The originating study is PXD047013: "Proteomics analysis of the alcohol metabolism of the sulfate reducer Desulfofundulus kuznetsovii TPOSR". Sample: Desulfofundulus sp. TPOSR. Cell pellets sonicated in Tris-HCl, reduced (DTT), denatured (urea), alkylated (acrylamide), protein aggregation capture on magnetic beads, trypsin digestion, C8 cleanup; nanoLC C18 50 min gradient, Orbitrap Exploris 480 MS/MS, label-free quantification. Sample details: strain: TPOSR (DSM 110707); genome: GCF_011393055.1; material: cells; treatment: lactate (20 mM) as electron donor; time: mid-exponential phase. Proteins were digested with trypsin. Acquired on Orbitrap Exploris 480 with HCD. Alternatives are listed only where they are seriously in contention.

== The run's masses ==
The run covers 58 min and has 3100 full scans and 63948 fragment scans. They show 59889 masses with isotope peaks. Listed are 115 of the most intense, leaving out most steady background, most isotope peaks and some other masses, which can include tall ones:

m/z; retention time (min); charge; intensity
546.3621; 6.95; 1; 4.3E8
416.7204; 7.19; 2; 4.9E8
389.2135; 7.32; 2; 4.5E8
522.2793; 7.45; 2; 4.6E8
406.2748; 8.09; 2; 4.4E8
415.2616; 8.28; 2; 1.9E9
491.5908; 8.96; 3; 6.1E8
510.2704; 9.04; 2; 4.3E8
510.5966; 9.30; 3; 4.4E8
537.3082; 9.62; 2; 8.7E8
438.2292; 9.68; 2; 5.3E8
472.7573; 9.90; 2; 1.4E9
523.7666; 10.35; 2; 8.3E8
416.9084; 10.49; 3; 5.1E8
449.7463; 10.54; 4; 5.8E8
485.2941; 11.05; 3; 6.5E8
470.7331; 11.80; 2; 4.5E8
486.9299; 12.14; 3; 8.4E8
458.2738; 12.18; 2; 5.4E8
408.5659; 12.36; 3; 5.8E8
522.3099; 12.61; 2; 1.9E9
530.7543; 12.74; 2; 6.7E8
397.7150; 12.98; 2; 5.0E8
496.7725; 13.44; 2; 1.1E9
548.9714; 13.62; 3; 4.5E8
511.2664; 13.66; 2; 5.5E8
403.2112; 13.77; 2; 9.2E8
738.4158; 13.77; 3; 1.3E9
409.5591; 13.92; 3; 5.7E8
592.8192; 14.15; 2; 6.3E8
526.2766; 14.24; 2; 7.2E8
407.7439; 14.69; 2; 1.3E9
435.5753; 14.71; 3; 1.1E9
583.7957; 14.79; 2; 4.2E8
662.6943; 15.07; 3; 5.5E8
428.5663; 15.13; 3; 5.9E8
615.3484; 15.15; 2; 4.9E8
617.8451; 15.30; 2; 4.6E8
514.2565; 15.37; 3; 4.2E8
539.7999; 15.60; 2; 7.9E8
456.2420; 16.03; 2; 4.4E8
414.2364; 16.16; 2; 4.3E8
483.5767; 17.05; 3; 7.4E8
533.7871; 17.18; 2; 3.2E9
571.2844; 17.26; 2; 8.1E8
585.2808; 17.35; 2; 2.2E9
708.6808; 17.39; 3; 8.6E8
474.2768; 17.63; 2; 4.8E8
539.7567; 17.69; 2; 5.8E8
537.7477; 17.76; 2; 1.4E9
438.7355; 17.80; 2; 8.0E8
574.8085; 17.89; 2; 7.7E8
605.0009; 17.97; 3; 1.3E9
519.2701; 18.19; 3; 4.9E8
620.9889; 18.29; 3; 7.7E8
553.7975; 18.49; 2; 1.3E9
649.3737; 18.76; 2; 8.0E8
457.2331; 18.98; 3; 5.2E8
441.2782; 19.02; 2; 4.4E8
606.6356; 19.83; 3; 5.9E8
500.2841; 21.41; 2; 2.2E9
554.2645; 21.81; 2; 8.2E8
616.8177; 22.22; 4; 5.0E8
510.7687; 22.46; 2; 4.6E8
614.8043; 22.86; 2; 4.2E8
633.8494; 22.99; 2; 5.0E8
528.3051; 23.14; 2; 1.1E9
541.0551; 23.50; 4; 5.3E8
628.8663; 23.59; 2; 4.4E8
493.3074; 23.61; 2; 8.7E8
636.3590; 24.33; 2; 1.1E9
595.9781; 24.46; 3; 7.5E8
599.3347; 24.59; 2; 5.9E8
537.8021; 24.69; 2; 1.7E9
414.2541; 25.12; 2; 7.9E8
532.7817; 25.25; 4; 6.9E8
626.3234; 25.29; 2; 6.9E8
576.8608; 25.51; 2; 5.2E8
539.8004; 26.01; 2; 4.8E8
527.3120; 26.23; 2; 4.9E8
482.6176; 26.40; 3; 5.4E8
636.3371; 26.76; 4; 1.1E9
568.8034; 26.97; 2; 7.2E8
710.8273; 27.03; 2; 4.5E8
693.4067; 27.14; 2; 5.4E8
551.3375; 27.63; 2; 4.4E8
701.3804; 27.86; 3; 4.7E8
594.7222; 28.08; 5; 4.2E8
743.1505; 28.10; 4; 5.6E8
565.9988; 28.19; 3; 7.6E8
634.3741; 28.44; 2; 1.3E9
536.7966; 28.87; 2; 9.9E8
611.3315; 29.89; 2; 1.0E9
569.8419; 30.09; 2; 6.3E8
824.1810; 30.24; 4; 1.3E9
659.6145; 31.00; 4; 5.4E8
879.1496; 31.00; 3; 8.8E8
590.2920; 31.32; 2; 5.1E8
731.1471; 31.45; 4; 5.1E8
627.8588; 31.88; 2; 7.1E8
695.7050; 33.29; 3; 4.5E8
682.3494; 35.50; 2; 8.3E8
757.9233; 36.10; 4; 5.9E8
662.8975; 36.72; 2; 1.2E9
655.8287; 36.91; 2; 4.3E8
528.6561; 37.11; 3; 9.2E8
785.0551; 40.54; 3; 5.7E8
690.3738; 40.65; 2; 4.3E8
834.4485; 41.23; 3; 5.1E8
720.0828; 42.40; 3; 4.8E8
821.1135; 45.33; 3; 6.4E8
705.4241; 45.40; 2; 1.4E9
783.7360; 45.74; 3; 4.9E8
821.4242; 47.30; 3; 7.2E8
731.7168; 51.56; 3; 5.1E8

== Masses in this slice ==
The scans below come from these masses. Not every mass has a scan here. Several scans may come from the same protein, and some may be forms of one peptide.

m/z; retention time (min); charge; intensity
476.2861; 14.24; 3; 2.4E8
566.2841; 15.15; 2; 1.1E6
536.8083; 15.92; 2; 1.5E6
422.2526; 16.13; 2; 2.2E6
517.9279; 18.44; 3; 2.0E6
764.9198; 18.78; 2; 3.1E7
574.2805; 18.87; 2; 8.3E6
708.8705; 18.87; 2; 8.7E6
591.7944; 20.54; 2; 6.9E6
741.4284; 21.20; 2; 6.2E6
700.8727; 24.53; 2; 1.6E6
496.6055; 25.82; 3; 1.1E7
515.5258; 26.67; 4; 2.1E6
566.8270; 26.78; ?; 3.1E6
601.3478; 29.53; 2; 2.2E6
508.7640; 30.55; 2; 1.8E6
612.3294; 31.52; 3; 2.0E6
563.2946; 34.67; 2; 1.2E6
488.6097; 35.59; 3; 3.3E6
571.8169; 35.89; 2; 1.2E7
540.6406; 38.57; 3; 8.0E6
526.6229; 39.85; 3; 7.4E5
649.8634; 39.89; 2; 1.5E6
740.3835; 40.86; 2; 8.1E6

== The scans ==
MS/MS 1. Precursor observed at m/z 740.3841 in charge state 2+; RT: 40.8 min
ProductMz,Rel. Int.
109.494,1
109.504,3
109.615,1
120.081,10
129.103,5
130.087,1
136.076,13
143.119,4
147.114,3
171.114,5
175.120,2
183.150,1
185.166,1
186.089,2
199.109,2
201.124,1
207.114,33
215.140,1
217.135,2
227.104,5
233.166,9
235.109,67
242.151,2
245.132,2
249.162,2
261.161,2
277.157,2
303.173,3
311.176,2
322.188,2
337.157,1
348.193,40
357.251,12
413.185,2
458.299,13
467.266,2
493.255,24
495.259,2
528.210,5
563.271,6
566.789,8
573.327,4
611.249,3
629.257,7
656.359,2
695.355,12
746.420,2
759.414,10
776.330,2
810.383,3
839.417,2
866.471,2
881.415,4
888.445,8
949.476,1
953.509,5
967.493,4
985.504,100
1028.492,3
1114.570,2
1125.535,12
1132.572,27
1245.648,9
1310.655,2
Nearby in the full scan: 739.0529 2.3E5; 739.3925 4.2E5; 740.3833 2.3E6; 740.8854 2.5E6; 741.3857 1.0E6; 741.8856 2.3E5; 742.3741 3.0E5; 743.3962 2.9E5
Candidate: AYLFPEWDTPIK
Conf.: 0.99
Peak labels: immonium F at 120.081 | y1-H2O at 129.103 | y1-NH3 at 130.087 | immonium Y at 136.076 | y1 at 147.114 | TP-CO internal at 171.114 | TP internal at 199.109 | a2 at 207.114 | FP-CO internal at 217.135 | PE internal at 227.104 | LF-CO internal at 233.166 | b2 at 235.109 | FP internal at 245.132 | YL-CO internal at 249.162 | LF internal at 261.161 | YL internal at 277.157 | b3 at 348.193 | y3 at 357.251 | PEW internal at 413.185 | y4 at 458.299 | a4 at 467.266 | y8^2 at 493.255 | b4 at 495.259 | PEWD internal at 528.210 | y9^2 at 566.789 | y5 at 573.327 | PEWDT internal at 629.257 | y6 at 759.414 | y7 at 888.445 | y8-H2O at 967.493 | y8 at 985.504 | y9-H2O at 1114.570 | y9 at 1132.572 | y10 at 1245.648

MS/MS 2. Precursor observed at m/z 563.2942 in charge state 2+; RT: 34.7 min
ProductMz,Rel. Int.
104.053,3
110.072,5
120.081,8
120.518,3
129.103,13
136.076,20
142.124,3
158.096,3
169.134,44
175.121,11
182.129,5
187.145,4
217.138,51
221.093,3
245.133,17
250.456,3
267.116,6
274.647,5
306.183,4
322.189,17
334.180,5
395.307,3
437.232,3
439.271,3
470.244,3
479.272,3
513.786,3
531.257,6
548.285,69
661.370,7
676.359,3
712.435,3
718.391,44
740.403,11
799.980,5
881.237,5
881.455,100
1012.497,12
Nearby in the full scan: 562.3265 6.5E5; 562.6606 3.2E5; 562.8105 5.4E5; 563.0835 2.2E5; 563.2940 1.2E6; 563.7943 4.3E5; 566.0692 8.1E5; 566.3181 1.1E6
Candidate: LMYGIPEFR
Conf.: 0.99
Peak labels: immonium M at 104.053 | immonium F at 120.081 | immonium Y at 136.076 | y1 at 175.121 | a2 at 217.138 | YG internal at 221.093 | b2 at 245.133 | y4^2 at 274.647 | y2 at 322.189 | YGI internal at 334.180 | y4-NH3 at 531.257 | y4 at 548.285 | y5 at 661.370 | y6 at 718.391 | y7 at 881.455 | y8 at 1012.497

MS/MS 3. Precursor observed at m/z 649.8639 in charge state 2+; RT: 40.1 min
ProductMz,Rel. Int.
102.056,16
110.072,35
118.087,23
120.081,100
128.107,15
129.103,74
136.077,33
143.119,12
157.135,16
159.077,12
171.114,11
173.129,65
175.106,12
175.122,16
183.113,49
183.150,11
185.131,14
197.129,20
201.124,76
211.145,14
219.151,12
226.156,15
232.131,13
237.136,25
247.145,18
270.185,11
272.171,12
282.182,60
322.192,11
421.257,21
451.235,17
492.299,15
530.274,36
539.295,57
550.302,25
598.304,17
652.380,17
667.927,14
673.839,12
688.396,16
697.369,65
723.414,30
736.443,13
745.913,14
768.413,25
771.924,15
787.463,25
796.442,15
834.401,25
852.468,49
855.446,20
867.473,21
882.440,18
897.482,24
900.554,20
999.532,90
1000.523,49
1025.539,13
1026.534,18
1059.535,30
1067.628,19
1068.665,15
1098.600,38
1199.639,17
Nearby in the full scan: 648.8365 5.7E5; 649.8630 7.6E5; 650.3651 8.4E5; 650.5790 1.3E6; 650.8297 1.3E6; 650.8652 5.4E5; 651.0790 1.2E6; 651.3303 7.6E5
Candidate: VTVFEALHVAGGV
Conf.: 0.99
Peak labels: immonium E at 102.056 | immonium H at 110.072 | y1 at 118.087 | immonium F at 120.081 | VA-CO internal at 143.119 | VA internal at 171.114 | a2 at 173.129 | y2 at 175.106 | b2-H2O at 183.113 | b2 at 201.124 | VF-CO internal at 219.151 | y3 at 232.131 | HV internal at 237.136 | VF internal at 247.145 | b3-H2O at 282.182 | ALHV internal at 421.257 | y6 at 539.295 | y7 at 652.380 | y8 at 723.414 | y9 at 852.468 | b8 at 897.482 | y10 at 999.532 | y11 at 1098.600 | y12 at 1199.639

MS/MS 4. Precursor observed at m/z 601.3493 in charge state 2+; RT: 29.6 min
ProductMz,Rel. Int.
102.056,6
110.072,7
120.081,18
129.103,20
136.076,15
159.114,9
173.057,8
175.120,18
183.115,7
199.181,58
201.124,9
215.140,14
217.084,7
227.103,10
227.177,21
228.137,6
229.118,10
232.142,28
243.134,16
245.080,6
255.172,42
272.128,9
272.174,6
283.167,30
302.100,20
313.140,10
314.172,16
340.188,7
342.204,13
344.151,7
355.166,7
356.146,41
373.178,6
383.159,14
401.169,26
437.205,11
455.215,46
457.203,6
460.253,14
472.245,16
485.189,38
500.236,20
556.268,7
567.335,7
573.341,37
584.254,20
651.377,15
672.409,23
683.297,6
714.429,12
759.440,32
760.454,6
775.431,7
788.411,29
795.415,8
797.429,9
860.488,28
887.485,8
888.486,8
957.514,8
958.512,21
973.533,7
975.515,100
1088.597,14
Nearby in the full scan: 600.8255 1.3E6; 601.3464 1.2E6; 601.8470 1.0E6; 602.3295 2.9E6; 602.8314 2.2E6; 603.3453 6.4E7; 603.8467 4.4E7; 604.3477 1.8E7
Candidate: LLDTSVIIDGR
Conf.: 0.90
Peak labels: y1 at 175.120 | a2 at 199.181 | b2 at 227.177 | y2 at 232.142 | b3 at 342.204 | y4 at 460.253 | y5 at 573.341 | y6 at 672.409 | y7 at 759.440 | y8 at 860.488 | y9-H2O at 957.514 | y9 at 975.515 | y10 at 1088.597

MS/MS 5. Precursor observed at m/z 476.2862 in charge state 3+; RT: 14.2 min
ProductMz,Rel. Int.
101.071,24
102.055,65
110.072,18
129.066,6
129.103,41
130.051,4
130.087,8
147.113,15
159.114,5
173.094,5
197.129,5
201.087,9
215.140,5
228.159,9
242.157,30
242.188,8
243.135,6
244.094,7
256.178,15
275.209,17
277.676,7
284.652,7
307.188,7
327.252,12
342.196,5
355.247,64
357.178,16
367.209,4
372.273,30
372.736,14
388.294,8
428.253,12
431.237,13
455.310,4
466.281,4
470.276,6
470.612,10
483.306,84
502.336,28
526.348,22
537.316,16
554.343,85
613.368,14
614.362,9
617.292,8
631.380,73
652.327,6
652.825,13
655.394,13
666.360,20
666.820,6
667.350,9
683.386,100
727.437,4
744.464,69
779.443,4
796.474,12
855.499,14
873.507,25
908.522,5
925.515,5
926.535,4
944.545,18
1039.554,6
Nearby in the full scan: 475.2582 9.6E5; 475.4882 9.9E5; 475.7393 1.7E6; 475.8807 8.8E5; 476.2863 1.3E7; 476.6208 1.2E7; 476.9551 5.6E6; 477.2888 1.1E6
Candidate: RVVQAEIENLKK
Conf.: 0.99
Peak labels: immonium Q at 101.071 | immonium E at 102.055 | y1-H2O at 129.103 | y1-NH3 at 130.087 | y1 at 147.113 | AE-CO internal at 173.094 | AE internal at 201.087 | EI-CO internal at 215.140 | b4^2 at 242.157 | LK internal at 242.188 | EI internal at 243.135 | EN internal at 244.094 | b2 at 256.178 | y2 at 275.209 | b5^2 at 277.676 | y5-H2O^2 at 307.188 | a3 at 327.252 | b6^2 at 342.196 | b3 at 355.247 | IEN internal at 357.178 | y6^2 at 372.736 | y3 at 388.294 | y7-H2O^2 at 428.253 | a4 at 455.310 | b4-NH3 at 466.281 | parent-NH3^3 at 470.612 | b4 at 483.306 | y4 at 502.336 | a5 at 526.348 | b5-NH3 at 537.316 | b5 at 554.343 | y5-H2O at 613.368 | y5 at 631.380 | a6 at 655.394 | b6-NH3 at 666.360 | b6 at 683.386 | y6-NH3 at 727.437 | y6 at 744.464 | b7-NH3 at 779.443 | b7 at 796.474 | y7-H2O at 855.499 | y7 at 873.507 | b8 at 925.515 | y8-H2O at 926.535 | y8 at 944.545 | b9 at 1039.554

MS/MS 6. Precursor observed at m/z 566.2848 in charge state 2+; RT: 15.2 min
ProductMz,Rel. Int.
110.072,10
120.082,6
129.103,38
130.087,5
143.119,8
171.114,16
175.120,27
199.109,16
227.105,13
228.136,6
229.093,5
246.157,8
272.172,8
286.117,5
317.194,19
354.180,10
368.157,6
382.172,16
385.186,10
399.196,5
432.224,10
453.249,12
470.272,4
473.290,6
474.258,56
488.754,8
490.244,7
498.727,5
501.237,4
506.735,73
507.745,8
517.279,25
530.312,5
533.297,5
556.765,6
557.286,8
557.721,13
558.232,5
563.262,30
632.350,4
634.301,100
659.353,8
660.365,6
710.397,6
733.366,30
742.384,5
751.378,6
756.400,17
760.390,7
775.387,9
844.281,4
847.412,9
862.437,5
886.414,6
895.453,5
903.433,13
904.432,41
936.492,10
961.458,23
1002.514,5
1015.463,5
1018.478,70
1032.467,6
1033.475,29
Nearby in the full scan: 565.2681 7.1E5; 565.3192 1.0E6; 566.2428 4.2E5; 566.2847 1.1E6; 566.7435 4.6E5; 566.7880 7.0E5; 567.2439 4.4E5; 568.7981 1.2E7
Candidate: LGGGNVAMDAAR
Conf.: 0.50
Alternative assignments: IGGGNVAMDAAR - 0.50
Leucine and isoleucine cannot be told apart here.
Peak labels, taking the likeliest candidate: a2 at 143.119 | b2 at 171.114 | y1 at 175.120 | b3 at 228.136 | GGN internal at 229.093 | y2 at 246.157 | GGGN internal at 286.117 | y3 at 317.194 | b5-NH3 at 382.172 | b5 at 399.196 | y4 at 432.224 | parent-H2O^2 at 557.286 | y5 at 563.262 | y6 at 634.301 | y7 at 733.366 | y8 at 847.412 | b10 at 886.414 | y9 at 904.432 | y10 at 961.458 | y11 at 1018.478

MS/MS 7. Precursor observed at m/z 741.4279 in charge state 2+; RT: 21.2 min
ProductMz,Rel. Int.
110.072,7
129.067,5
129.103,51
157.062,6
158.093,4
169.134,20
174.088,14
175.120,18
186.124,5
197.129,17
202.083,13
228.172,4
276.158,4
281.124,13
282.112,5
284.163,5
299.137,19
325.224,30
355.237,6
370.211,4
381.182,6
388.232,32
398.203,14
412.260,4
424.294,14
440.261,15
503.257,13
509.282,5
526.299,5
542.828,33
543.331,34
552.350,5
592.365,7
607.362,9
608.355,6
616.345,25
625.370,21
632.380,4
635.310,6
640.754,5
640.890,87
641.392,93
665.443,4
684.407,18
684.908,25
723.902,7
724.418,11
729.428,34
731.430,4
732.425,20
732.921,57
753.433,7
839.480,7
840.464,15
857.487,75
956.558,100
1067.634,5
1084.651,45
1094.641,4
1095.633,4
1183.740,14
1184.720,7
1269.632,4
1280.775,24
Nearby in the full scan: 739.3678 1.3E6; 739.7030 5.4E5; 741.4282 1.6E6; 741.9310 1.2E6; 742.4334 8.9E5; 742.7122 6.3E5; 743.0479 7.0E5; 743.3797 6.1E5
Candidate: NSPVKVQIIDNVR
Conf.: 0.99
Peak labels: y1-NH3 at 158.093 | PV-CO internal at 169.134 | a2 at 174.088 | y1 at 175.120 | PV internal at 197.129 | b2 at 202.083 | VK internal at 228.172 | b3-H2O at 281.124 | b3-NH3 at 282.112 | SPV internal at 284.163 | b3 at 299.137 | PVK internal at 325.224 | QII internal at 355.237 | a4 at 370.211 | b4-NH3 at 381.182 | y3 at 388.232 | b4 at 398.203 | SPVK internal at 412.260 | PVKV internal at 424.294 | y4 at 503.257 | b5 at 526.299 | y9^2 at 542.828 | y9^2 M+1 at 543.331 | PVKVQ internal at 552.350 | y10^2 at 592.365 | b6-H2O at 607.362 | y5 at 616.345 | b6 at 625.370 | y11-NH3^2 at 632.380 | y11^2 at 640.890 | y11^2 M+1 at 641.392 | y12^2 at 684.407 | y12^2 M+1 at 684.908 | y6 at 729.428 | parent-H2O^2 at 732.425 | parent-NH3^2 at 732.921 | b7 at 753.433 | y7-H2O at 839.480 | y7-NH3 at 840.464 | y7 at 857.487 | y8 at 956.558 | y9-NH3 at 1067.634 | y9 at 1084.651 | y11 at 1280.775

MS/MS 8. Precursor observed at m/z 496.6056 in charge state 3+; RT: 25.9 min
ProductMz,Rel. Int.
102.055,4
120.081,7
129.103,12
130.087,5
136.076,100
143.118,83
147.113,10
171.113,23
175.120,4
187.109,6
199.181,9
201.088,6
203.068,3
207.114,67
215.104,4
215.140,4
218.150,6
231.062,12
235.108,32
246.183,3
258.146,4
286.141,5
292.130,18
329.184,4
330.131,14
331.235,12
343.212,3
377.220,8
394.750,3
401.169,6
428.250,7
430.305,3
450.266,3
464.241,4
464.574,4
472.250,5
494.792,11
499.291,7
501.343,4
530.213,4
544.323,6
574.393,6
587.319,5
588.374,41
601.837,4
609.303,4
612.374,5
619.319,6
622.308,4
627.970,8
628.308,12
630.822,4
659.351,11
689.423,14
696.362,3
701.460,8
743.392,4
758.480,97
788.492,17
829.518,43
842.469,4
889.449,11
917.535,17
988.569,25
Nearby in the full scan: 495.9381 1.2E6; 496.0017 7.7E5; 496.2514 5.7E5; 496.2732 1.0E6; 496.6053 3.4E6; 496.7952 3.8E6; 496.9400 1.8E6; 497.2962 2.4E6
Candidate: GLDDVAEVDSKLVK
Conf.: 0.99
Peak labels: immonium E at 102.055 | y1-H2O at 129.103 | y1-NH3 at 130.087 | a2 at 143.118 | y1 at 147.113 | b2 at 171.113 | y2 at 246.183 | a3 at 258.146 | b3 at 286.141 | DDV internal at 330.131 | y7^2 at 394.750 | b4 at 401.169 | y8-H2O^2 at 450.266 | y9^2 at 494.792 | y10^2 at 544.323 | y5 at 574.393 | y11^2 at 601.837 | y12^2 at 659.351 | y6 at 689.423 | y7 at 788.492 | y8 at 917.535 | y9 at 988.569
Likely interfering peptide: YAGISAVLAK, charge 2, m/z 496.80; its peaks: y2 at 218.150 | b2 at 235.108 | b3 at 292.130 | y3 at 331.235 | y4 at 430.305 | y5 at 501.343 | y6 at 588.374 | y7 at 701.460 | y8 at 758.480 | y9 at 829.518

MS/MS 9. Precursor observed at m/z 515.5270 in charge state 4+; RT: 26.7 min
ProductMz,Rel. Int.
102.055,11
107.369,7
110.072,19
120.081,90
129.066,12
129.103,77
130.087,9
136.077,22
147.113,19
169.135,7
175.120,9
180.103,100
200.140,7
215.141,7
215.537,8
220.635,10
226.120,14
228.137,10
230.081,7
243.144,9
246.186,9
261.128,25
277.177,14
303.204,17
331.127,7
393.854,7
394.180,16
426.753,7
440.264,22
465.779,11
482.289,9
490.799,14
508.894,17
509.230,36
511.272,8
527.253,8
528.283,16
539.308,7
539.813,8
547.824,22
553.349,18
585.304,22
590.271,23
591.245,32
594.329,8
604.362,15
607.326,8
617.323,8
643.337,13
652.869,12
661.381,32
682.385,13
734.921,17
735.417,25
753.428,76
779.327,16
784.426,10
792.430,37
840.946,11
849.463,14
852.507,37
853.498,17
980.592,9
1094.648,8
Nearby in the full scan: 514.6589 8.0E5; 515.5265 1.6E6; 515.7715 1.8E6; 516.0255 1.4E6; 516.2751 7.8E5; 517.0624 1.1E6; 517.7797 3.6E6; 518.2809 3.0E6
Candidate: IM(ox)TNDFNLNKVAELHGVK
Conf.: 0.90
Peak labels: immonium E at 102.055 | immonium H at 110.072 | immonium F at 120.081 | y1-H2O at 129.103 | y1-NH3 at 130.087 | y1 at 147.113 | y4^2 at 220.635 | y6^3 at 228.137 | NK internal at 243.144 | y2 at 246.186 | b2 at 261.128 | y5^2 at 277.177 | y3 at 303.204 | TND internal at 331.127 | y8^2 at 426.753 | y4 at 440.264 | y9-NH3^2 at 482.289 | y9^2 at 490.799 | parent-NH3^4 at 511.272 | y10-NH3^2 at 539.308 | y10-NH3^2 M+1 at 539.813 | y10^2 at 547.824 | y5 at 553.349 | b5 at 591.245 | y11^2 at 604.362 | y12-NH3^2 at 652.869 | y12^2 at 661.381 | y6 at 682.385 | y13^2 at 734.921 | y7-H2O at 735.417 | y7 at 753.428 | y14^2 at 792.430 | y15-NH3^2 at 840.946 | y15^2 at 849.463 | y8 at 852.507 | y9 at 980.592 | y10 at 1094.648

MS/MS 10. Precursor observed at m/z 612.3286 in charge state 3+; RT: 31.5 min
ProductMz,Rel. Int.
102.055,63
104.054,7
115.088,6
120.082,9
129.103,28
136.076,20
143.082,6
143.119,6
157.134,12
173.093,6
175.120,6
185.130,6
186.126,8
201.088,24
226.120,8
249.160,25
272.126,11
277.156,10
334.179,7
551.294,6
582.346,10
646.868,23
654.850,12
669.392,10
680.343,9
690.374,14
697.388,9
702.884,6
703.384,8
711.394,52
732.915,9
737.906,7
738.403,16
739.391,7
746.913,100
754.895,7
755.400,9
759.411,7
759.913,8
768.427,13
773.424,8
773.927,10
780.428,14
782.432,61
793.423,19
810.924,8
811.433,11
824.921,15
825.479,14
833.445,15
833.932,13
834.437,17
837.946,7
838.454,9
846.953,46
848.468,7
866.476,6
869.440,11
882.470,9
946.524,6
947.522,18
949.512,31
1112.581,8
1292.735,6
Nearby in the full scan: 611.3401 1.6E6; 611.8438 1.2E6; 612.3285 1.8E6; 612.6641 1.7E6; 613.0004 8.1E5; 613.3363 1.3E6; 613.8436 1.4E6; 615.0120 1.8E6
Candidate: no peptide assigned

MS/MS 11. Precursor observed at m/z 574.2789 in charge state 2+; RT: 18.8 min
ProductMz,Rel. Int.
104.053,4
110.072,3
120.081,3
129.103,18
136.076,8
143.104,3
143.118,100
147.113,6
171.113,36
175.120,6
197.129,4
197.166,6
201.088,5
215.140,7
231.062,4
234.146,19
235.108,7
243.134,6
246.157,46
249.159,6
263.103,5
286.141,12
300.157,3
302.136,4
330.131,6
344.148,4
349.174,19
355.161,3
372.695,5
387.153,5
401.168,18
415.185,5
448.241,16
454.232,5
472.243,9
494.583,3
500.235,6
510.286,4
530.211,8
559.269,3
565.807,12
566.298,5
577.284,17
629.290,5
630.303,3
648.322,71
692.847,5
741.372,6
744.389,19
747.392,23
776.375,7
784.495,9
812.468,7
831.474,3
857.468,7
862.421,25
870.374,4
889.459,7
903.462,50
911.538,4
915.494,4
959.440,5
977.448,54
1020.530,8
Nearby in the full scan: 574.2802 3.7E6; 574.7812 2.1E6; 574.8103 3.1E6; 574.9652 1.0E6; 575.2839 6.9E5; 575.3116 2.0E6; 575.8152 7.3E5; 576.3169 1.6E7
Compared with scan 8, this peptide measures about 340.25 Da lighter. Recurring here: scan 8's b2, b3, b4 and y1. Shifted by that mass: that scan's y5 to 234.146 (y2 here), y6 to 349.174 (y3 here), y7 to 448.241 (y4 here), y8 to 577.284 (y5 here), y9 to 648.322 (y6 here).
Candidate: GLDDVAEVDSK
Conf.: 0.99
Peak labels: y1-H2O at 129.103 | a2 at 143.118 | y1 at 147.113 | b2 at 171.113 | AE internal at 201.088 | DD internal at 231.062 | y2 at 234.146 | b3 at 286.141 | VAE internal at 300.157 | VDS internal at 302.136 | DDV internal at 330.131 | LDD internal at 344.148 | y3 at 349.174 | b4 at 401.168 | DVAE internal at 415.185 | y4 at 448.241 | a5 at 472.243 | b5 at 500.235 | y5-H2O at 559.269 | y5 at 577.284 | y6 at 648.322 | y7 at 747.392 | y8 at 862.421 | y9-H2O at 959.440 | y9 at 977.448

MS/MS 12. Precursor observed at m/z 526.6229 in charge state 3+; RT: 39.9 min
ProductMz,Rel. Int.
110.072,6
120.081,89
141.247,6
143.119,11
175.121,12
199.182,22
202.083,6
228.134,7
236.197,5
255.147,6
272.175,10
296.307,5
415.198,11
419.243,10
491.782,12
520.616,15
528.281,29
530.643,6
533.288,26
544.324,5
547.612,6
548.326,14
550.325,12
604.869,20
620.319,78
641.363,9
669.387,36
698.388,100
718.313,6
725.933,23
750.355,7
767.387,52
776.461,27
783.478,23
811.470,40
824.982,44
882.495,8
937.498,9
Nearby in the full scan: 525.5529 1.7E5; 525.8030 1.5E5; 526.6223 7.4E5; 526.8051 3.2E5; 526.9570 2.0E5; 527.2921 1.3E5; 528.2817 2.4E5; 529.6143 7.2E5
Candidate: REELLGLFSNFPR
Conf.: 0.99
Peak labels: immonium F at 120.081 | y1 at 175.121 | SN internal at 202.083 | y2-NH3 at 255.147 | y2 at 272.175 | b3 at 415.198 | y3 at 419.243 | parent-H2O^3 at 520.616 | b4 at 528.281 | y4 at 533.288 | y5 at 620.319 | b5 at 641.363 | b6 at 698.388 | y6-NH3 at 750.355 | y6 at 767.387 | a7 at 783.478 | b7 at 811.470 | y8 at 937.498

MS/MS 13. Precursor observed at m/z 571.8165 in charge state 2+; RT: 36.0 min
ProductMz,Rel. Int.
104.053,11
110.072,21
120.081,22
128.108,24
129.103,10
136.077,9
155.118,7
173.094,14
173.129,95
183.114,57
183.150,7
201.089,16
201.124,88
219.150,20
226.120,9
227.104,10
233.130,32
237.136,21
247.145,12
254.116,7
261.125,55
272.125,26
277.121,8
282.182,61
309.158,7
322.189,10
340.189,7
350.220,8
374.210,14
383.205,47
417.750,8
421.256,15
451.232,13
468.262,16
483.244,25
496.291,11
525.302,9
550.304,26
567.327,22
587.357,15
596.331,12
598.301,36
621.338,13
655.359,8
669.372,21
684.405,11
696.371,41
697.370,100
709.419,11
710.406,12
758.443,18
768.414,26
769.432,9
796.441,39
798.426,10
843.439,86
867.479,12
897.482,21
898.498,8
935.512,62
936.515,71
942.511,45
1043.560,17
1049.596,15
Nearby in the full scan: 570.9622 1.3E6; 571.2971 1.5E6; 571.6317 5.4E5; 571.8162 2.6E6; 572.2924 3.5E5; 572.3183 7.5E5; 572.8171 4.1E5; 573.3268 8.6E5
Relative to scan 3, the neutral mass is about 156.09 Da lighter. Recurring here: that scan's b2 and b8. Shifted by that mass: that scan's y6 to 383.205 (y4 here), y7 to 496.291 (y5 here), y8 to 567.327 (y6 here), y9 to 696.371 (y7 here), y10 to 843.439 (y8 here).
Candidate: VTVFEALHVAG
Conf.: 0.99
Peak labels: immonium H at 110.072 | immonium F at 120.081 | EA-CO internal at 173.094 | a2 at 173.129 | b2-H2O at 183.114 | EA internal at 201.089 | b2 at 201.124 | VF-CO internal at 219.150 | HV internal at 237.136 | VF internal at 247.145 | FE internal at 277.121 | b3-H2O at 282.182 | ALH internal at 322.189 | LHV internal at 350.220 | y4 at 383.205 | ALHV internal at 421.256 | EALH internal at 451.232 | y5 at 496.291 | y6 at 567.327 | y7 at 696.371 | y8 at 843.439 | b8 at 897.482 | y9 at 942.511 | y10 at 1043.560

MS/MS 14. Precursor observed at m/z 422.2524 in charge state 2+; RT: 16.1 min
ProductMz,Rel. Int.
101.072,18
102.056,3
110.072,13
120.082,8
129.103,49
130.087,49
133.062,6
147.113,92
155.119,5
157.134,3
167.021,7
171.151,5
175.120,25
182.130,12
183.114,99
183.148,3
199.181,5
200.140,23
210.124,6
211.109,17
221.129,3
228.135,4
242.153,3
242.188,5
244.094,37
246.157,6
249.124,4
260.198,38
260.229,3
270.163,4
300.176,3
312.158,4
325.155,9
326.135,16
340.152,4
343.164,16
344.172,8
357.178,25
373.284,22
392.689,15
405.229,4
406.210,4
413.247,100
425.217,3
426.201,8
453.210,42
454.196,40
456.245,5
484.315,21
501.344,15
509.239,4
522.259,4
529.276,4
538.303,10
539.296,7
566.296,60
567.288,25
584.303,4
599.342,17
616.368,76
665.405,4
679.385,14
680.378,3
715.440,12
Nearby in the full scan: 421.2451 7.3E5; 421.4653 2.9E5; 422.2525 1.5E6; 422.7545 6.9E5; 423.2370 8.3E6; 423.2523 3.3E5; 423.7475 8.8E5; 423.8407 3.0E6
Candidate: QVDQLIK
Conf.: 0.95
Peak labels: a1 at 101.072 | y1-H2O at 129.103 | y1-NH3 at 130.087 | y1 at 147.113 | a2 at 200.140 | b2-H2O at 210.124 | b2-NH3 at 211.109 | b2 at 228.135 | QL internal at 242.153 | y2-H2O at 242.188 | DQ internal at 244.094 | y2 at 260.198 | y5-NH3^2 at 300.176 | b3-H2O at 325.155 | b3-NH3 at 326.135 | b3 at 343.164 | DQL internal at 357.178 | y3 at 373.284 | parent-H2O^2 at 413.247 | b4-H2O at 453.210 | b4-NH3 at 454.196 | VDQL internal at 456.245 | y4-NH3 at 484.315 | y4 at 501.344 | b5-H2O at 566.296 | b5-NH3 at 567.288 | b5 at 584.303 | y5-NH3 at 599.342 | y5 at 616.368 | b6-H2O at 679.385 | y6 at 715.440

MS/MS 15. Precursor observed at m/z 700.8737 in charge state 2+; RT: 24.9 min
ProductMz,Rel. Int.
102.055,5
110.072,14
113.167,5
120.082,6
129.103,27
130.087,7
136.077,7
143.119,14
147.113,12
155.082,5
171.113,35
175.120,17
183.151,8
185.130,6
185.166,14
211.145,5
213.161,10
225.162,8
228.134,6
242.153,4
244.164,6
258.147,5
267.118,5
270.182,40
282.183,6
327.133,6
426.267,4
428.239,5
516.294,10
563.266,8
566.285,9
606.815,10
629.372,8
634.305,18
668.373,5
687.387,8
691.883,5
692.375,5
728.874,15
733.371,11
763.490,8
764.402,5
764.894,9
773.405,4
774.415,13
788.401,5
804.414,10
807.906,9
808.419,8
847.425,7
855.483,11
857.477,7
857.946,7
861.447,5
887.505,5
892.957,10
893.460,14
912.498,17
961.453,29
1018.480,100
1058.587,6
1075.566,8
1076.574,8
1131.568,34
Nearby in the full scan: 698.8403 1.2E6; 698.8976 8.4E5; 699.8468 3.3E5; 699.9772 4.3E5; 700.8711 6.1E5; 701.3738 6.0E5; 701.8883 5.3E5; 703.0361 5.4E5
Candidate: VAVLGGGNVAMDAAR
Conf.: 0.50
Alternative assignments: VAVIGGGNVAMDAAR - 0.50
Leucine and isoleucine cannot be told apart here.
Peak labels, taking the likeliest candidate: a2 at 143.119 | b2 at 171.113 | y1 at 175.120 | VL-CO internal at 185.166 | VL internal at 213.161 | LGG internal at 228.134 | b3 at 270.182 | y5 at 563.266 | y12^2 at 566.285 | y13-H2O^2 at 606.815 | y6 at 634.305 | b8 at 668.373 | y7 at 733.371 | y8 at 847.425 | y10 at 961.453 | y11 at 1018.480 | y12 at 1131.568

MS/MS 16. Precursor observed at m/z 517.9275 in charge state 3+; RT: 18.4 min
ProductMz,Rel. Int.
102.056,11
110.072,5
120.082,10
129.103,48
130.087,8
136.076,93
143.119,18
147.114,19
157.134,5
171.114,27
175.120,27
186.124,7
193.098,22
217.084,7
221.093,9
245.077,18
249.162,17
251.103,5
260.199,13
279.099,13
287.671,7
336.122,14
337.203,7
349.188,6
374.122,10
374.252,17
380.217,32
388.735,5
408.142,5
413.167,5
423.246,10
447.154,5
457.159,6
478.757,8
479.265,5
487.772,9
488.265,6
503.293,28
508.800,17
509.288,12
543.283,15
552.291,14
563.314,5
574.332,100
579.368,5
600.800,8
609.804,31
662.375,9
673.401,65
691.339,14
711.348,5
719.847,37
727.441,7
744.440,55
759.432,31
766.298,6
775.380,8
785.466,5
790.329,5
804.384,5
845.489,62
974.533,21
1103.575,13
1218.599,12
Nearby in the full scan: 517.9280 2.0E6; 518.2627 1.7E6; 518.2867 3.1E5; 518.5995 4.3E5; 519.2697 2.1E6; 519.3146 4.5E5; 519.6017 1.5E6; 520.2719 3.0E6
Candidate: LGYDEETAVAEAKR
Conf.: 0.99
Peak labels: immonium E at 102.056 | immonium Y at 136.076 | a2 at 143.119 | b2 at 171.114 | y1 at 175.120 | GY-CO internal at 193.098 | DE-CO internal at 217.084 | GY internal at 221.093 | DE internal at 245.077 | YD-CO internal at 251.103 | YD internal at 279.099 | y5^2 at 287.671 | GYD internal at 336.122 | y6^2 at 337.203 | DEE internal at 374.122 | y3 at 374.252 | YDE internal at 408.142 | y8^2 at 423.246 | y9^2 at 487.772 | y4 at 503.293 | y10-H2O^2 at 543.283 | y10^2 at 552.291 | y5 at 574.332 | y11-H2O^2 at 600.800 | y11^2 at 609.804 | y6 at 673.401 | y12^2 at 691.339 | y13^2 at 719.847 | y7 at 744.440 | b7-H2O at 790.329 | y8 at 845.489 | y9 at 974.533 | y10 at 1103.575 | y11 at 1218.599

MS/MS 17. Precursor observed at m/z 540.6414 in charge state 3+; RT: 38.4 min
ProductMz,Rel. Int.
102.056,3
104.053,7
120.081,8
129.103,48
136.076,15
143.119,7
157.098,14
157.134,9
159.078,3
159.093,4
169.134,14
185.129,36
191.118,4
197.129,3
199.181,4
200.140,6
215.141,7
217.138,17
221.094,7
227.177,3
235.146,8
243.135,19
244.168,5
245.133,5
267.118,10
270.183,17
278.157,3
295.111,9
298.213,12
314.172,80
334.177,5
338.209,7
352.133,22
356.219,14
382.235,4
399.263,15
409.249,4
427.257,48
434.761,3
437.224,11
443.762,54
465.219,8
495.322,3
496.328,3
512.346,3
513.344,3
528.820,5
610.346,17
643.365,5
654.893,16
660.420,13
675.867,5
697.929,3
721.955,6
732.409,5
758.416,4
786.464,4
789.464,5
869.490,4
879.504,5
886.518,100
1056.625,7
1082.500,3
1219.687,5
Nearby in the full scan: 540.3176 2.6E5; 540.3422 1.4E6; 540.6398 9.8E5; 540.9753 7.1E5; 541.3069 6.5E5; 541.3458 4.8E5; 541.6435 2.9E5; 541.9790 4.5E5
Candidate: GVLMYGIPEFRLPK
Conf.: 0.99
Peak labels: immonium E at 102.056 | immonium M at 104.053 | immonium F at 120.081 | a2 at 129.103 | immonium Y at 136.076 | b2 at 157.098 | LM-CO internal at 217.138 | YG internal at 221.094 | y2 at 244.168 | LM internal at 245.133 | MY-CO internal at 267.118 | b3 at 270.183 | MY internal at 295.111 | YGI internal at 334.177 | MYG internal at 352.133 | y7-H2O^2 at 434.761 | y7^2 at 443.762 | LMYG internal at 465.219 | y4-NH3 at 496.328 | y9^2 at 528.820 | y10^2 at 610.346 | y5 at 660.420 | y11^2 at 675.867 | y12^2 at 732.409 | y6 at 789.464 | y7-NH3 at 869.490 | y7 at 886.518 | y9 at 1056.625 | y10 at 1219.687

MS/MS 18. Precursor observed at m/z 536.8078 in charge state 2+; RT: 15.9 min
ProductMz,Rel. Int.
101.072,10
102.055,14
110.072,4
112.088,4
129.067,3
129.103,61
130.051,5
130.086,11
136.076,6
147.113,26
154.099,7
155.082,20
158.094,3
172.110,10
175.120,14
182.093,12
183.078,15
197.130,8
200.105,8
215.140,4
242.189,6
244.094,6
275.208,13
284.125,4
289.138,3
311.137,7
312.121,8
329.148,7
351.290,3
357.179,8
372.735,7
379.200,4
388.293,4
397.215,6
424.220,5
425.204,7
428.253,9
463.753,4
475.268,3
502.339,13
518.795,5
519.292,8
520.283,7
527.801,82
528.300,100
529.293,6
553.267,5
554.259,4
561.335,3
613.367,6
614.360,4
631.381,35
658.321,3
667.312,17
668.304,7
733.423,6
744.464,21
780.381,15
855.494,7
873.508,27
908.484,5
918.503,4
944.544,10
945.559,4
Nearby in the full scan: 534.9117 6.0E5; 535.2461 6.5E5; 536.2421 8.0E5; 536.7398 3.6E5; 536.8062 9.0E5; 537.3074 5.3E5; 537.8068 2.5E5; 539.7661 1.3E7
Compared with scan 5, this peptide measures about 354.24 Da lighter. Recurring here: scan 5's y2, y3, y4, y5, y6, y6^2, y7 and y8. Shifted by that mass: scan 5's b5 to 200.105 (b2 here), b6 to 329.148 (b3 here).
Candidate: QAEIENLKK
Conf.: 0.99
Peak labels: a1 at 101.072 | immonium E at 102.055 | y1-H2O at 129.103 | y1-NH3 at 130.086 | y1 at 147.113 | a2 at 172.110 | b2-H2O at 182.093 | b2-NH3 at 183.078 | b2 at 200.105 | LK internal at 242.189 | EN internal at 244.094 | y2 at 275.208 | b3-H2O at 311.137 | b3-NH3 at 312.121 | b3 at 329.148 | IEN internal at 357.179 | y6^2 at 372.735 | y3 at 388.293 | b4-H2O at 424.220 | b4-NH3 at 425.204 | y7-H2O^2 at 428.253 | b8^2 at 463.753 | y4 at 502.339 | parent-H2O^2 at 527.801 | parent-H2O^2 M+1 at 528.300 | b5-H2O at 553.267 | y5-H2O at 613.367 | y5-NH3 at 614.360 | y5 at 631.381 | b6-H2O at 667.312 | y6 at 744.464 | y7-H2O at 855.494 | y7 at 873.508 | b8-H2O at 908.484 | y8 at 944.544

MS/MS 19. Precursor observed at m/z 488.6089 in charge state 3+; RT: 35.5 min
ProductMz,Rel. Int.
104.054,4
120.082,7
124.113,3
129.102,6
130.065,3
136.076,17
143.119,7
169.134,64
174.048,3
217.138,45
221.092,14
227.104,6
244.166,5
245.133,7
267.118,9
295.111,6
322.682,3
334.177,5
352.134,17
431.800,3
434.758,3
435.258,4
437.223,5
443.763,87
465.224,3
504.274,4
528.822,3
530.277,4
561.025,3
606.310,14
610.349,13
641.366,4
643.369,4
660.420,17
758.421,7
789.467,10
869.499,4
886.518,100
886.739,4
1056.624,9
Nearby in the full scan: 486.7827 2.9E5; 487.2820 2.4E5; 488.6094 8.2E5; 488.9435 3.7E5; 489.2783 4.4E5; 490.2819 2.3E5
Relative to scan 17, the neutral mass is about 156.10 Da lighter. The peaks in common include that scan's y2, y5, y6, y7, y7^2, y9, y9^2 and y10^2.
Candidate: LMYGIPEFRLPK
Conf.: 0.99
Peak labels: immonium M at 104.054 | immonium F at 120.082 | y1-H2O at 129.102 | immonium Y at 136.076 | a2 at 217.138 | YG internal at 221.092 | PE internal at 227.104 | y2 at 244.166 | b2 at 245.133 | MY-CO internal at 267.118 | MY internal at 295.111 | YGI internal at 334.177 | MYG internal at 352.134 | y7-H2O^2 at 434.758 | a4 at 437.223 | y7^2 at 443.763 | b4 at 465.224 | y9^2 at 528.822 | PEFR internal at 530.277 | y10^2 at 610.349 | y5 at 660.420 | y6 at 789.467 | y7-NH3 at 869.499 | y7 at 886.518 | y9 at 1056.624

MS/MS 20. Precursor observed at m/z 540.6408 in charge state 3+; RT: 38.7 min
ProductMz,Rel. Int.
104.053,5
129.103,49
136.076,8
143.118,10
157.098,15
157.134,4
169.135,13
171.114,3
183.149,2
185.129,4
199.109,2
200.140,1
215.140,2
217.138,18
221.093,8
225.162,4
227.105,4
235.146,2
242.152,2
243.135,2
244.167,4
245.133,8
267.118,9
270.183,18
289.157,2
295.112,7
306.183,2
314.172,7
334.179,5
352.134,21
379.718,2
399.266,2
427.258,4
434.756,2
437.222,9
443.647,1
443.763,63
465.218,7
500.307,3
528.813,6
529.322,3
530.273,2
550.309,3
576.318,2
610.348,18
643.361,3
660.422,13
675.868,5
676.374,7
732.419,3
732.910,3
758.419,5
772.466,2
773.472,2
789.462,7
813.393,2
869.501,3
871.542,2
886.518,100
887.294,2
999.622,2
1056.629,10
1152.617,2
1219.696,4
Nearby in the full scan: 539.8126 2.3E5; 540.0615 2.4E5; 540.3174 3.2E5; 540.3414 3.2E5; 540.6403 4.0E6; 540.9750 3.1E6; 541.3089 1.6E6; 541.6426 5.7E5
The same precursor as scan 17 and at about the same time. Recurring here: that scan's y7, y7^2, y9, y9^2, y10, y10^2, y11^2 and y12^2.
Candidate: GVLMYGIPEFRLPK
Conf.: 0.99
Peak labels: immonium M at 104.053 | a2 at 129.103 | immonium Y at 136.076 | GI-CO internal at 143.118 | b2 at 157.098 | GI internal at 171.114 | PE-CO internal at 199.109 | LM-CO internal at 217.138 | YG internal at 221.093 | PE internal at 227.105 | y2 at 244.167 | LM internal at 245.133 | MY-CO internal at 267.118 | b3 at 270.183 | MY internal at 295.112 | YGI internal at 334.179 | MYG internal at 352.134 | y7-H2O^2 at 434.756 | y7^2 at 443.763 | LMYG internal at 465.218 | y8^2 at 500.307 | y9^2 at 528.813 | PEFR internal at 530.273 | y10^2 at 610.348 | PEFRL internal at 643.361 | y5 at 660.422 | y11^2 at 675.868 | y11^2 M+1 at 676.374 | y12^2 at 732.419 | y6 at 789.462 | y7-NH3 at 869.501 | y7 at 886.518 | y9 at 1056.629 | y10 at 1219.696

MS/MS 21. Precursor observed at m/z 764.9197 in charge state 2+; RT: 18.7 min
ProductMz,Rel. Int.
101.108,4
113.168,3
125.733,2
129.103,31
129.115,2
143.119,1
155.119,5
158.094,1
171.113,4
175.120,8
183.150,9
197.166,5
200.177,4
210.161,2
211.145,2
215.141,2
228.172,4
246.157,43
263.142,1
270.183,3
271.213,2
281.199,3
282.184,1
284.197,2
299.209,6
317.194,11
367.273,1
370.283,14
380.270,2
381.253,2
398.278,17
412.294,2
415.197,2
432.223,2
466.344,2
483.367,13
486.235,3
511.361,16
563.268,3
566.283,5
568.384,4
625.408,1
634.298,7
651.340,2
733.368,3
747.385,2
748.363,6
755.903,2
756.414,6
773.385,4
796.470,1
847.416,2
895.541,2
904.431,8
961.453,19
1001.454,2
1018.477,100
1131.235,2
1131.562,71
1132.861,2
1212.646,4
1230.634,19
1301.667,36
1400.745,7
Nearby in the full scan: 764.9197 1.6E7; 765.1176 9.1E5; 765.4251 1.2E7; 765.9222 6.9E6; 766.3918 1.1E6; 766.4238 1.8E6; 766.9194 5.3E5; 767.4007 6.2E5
Candidate: KVAVLGGGNVAMDAAR
Conf.: 0.50
Alternative assignments: KVAVIGGGNVAMDAAR - 0.50
Leucine and isoleucine cannot be told apart here.
Peak labels, taking the likeliest candidate: a1 at 101.108 | immonium R at 129.115 | VA-CO internal at 143.119 | y1-NH3 at 158.094 | VA internal at 171.113 | y1 at 175.120 | a2 at 200.177 | b2-H2O at 210.161 | b2-NH3 at 211.145 | b2 at 228.172 | y2 at 246.157 | VAV internal at 270.183 | a3 at 271.213 | b3-H2O at 281.199 | b3-NH3 at 282.184 | AVL internal at 284.197 | b3 at 299.209 | y3 at 317.194 | a4 at 370.283 | b4-H2O at 380.270 | b4-NH3 at 381.253 | b4 at 398.278 | y4-NH3 at 415.197 | y4 at 432.223 | a5 at 483.367 | b5 at 511.361 | y5 at 563.268 | y12^2 at 566.283 | b6 at 568.384 | b7 at 625.408 | y6 at 634.298 | y14^2 at 651.340 | y7 at 733.368 | parent-NH3^2 at 756.414 | b9 at 796.470 | y8 at 847.416 | b10 at 895.541 | y9 at 904.431 | y10 at 961.453 | y11-NH3 at 1001.454 | y11 at 1018.477 | y12 at 1131.562 | b13 at 1212.646 | y13 at 1230.634 | y14 at 1301.667 | y15 at 1400.745

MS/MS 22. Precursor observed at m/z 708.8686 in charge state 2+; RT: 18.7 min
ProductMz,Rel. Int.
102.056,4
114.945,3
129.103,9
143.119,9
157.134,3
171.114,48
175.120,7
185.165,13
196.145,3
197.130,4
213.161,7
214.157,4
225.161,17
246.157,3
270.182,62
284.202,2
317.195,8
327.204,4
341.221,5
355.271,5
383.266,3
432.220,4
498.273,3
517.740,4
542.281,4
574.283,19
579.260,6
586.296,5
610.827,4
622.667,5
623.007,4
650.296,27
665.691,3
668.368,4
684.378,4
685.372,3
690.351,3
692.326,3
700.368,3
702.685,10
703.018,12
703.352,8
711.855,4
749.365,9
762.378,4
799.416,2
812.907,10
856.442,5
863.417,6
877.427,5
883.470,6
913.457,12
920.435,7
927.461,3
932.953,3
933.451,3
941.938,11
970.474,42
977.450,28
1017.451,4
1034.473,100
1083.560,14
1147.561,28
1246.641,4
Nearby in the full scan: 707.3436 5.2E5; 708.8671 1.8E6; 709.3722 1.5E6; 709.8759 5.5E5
Candidate: VAVLGGGNVAM(ox)DAAR
Conf.: 0.50
Alternative assignments: VAVIGGGNVAM(ox)DAAR - 0.50
Leucine and isoleucine cannot be told apart here.
Peak labels, taking the likeliest candidate: a2 at 143.119 | b2 at 171.114 | y1 at 175.120 | VL-CO internal at 185.165 | VL internal at 213.161 | y2 at 246.157 | b3 at 270.182 | y3 at 317.195 | VLGG internal at 327.204 | AVLG internal at 341.221 | a4 at 355.271 | b4 at 383.266 | y4 at 432.220 | y11^2 at 517.740 | y12-CH4SO^2 at 542.281 | y12^2 at 574.283 | y5 at 579.260 | y6-CH4SO at 586.296 | y6 at 650.296 | b8 at 668.368 | y7 at 749.365 | y8 at 863.417 | y10-CH4SO at 913.457 | y9 at 920.435 | y11-CH4SO at 970.474 | y10 at 977.450 | y11-NH3 at 1017.451 | y11 at 1034.473 | y12-CH4SO at 1083.560 | y12 at 1147.561 | y13 at 1246.641

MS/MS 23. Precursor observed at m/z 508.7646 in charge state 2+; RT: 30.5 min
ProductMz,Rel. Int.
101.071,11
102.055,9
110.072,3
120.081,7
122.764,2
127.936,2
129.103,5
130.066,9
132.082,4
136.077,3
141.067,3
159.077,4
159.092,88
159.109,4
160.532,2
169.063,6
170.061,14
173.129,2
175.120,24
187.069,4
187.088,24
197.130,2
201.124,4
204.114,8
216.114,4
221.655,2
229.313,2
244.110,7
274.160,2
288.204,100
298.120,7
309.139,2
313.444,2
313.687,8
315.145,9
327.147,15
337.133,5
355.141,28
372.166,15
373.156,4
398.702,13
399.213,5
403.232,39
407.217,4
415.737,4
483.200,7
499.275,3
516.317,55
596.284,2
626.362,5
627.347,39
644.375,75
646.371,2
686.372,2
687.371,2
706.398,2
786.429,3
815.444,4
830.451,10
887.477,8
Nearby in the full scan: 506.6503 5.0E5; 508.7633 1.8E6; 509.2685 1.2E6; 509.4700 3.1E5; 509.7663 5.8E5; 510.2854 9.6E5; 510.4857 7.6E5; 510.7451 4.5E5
Candidate: EGWQLDIR
Conf.: 0.99
Peak labels: immonium Q at 101.071 | a1 at 102.055 | a2 at 159.077 | immonium W at 159.092 | b2-H2O at 169.063 | y1 at 175.120 | b2 at 187.069 | GW-CO internal at 216.114 | GW internal at 244.110 | y2 at 288.204 | y5-H2O^2 at 313.687 | WQ internal at 315.145 | b3-H2O at 355.141 | GWQ internal at 372.166 | b3 at 373.156 | y3 at 403.232 | y6-NH3^2 at 407.217 | b4-H2O at 483.200 | y4 at 516.317 | b5-H2O at 596.284 | y5-H2O at 626.362 | y5-NH3 at 627.347 | y5 at 644.375 | y6 at 830.451 | y7 at 887.477

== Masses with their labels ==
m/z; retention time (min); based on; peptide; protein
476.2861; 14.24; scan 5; RVVQAEIENLKK; Glutamate synthase (NADPH/NADH) small chain (A0A1M6I5E3)
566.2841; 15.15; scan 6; LGGGNVAMDAAR (I or L uncertain); Glutamate synthase (NADPH/NADH) small chain (A0A1M6I5E3)
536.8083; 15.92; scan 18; QAEIENLKK; Glutamate synthase (NADPH/NADH) small chain (A0A1M6I5E3)
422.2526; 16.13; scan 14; QVDQLIK; Type 1 glutamine amidotransferase (A0A6N7ITX9)
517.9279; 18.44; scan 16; LGYDEETAVAEAKR; Glutamate synthase (NADPH/NADH) small chain (A0A1M6I5E3)
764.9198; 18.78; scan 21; KVAVLGGGNVAMDAAR (I or L uncertain); Glutamate synthase (NADPH/NADH) small chain (A0A1M6I5E3)
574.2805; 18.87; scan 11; GLDDVAEVDSK; Uncharacterized conserved protein YacL, contains PIN and TRAM domains (A0A1M6G2T1)
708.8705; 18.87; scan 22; VAVLGGGNVAM(ox)DAAR (I or L uncertain); Glutamate synthase (NADPH/NADH) small chain (A0A1M6I5E3)
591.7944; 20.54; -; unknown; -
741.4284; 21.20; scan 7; NSPVKVQIIDNVR; Uncharacterized conserved protein YacL, contains PIN and TRAM domains (A0A1M6G2T1)
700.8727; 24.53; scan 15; VAVLGGGNVAMDAAR (I or L uncertain); Glutamate synthase (NADPH/NADH) small chain (A0A1M6I5E3)
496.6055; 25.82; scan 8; GLDDVAEVDSKLVK; Uncharacterized conserved protein YacL, contains PIN and TRAM domains (A0A1M6G2T1)
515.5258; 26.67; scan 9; IM(ox)TNDFNLNKVAELHGVK; Uncharacterized conserved protein YacL, contains PIN and TRAM domains (A0A1M6G2T1)
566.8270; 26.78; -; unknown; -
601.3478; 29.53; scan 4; LLDTSVIIDGR; Uncharacterized conserved protein YacL, contains PIN and TRAM domains (A0A1M6G2T1)
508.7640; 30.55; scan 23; EGWQLDIR; Type 1 glutamine amidotransferase (A0A6N7ITX9)
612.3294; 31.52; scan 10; unknown; -
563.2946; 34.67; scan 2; LMYGIPEFR; Glutamate synthase (NADPH/NADH) small chain (A0A1M6I5E3)
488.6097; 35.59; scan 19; LMYGIPEFRLPK; Glutamate synthase (NADPH/NADH) small chain (A0A1M6I5E3)
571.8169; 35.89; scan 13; VTVFEALHVAG; Glutamate synthase (NADPH/NADH) small chain (A0A1M6I5E3)
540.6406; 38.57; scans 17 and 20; GVLMYGIPEFRLPK; Glutamate synthase (NADPH/NADH) small chain (A0A1M6I5E3)
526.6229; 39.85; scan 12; REELLGLFSNFPR; Uncharacterized conserved protein YacL, contains PIN and TRAM domains (A0A1M6G2T1)
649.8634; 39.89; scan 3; VTVFEALHVAGGV; Glutamate synthase (NADPH/NADH) small chain (A0A1M6I5E3)
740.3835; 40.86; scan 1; AYLFPEWDTPIK; Glutamate synthase (NADPH/NADH) small chain (A0A1M6I5E3)

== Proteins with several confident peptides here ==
- Scans 1, 2, 3, 5, 6, 13, 15, 16, 17, 18, 19, 20, 21 and 22: 12 peptides of Glutamate synthase (NADPH/NADH) small chain (SAMN02745219_02206, A0A1M6I5E3, Desulfofundulus thermosubterraneus). These scans cover residues 31-44, 169-205, 271-282 and 286-301 of its 469 residues.
- Scans 4, 7, 8, 9, 11 and 12: 6 peptides of Uncharacterized conserved protein YacL, contains PIN and TRAM domains (SAMN02745219_01604, A0A1M6G2T1, Desulfofundulus thermosubterraneus). These scans cover residues 137-149, 167-177, 229-255 and 264-281 of its 379 residues.
- Scans 14 and 23: 2 peptides of Type 1 glutamine amidotransferase (GFC01_14835, A0A6N7ITX9, Desulfofundulus thermobenzoicus). These scans cover residues 24-31 and 70-76 of its 253 residues.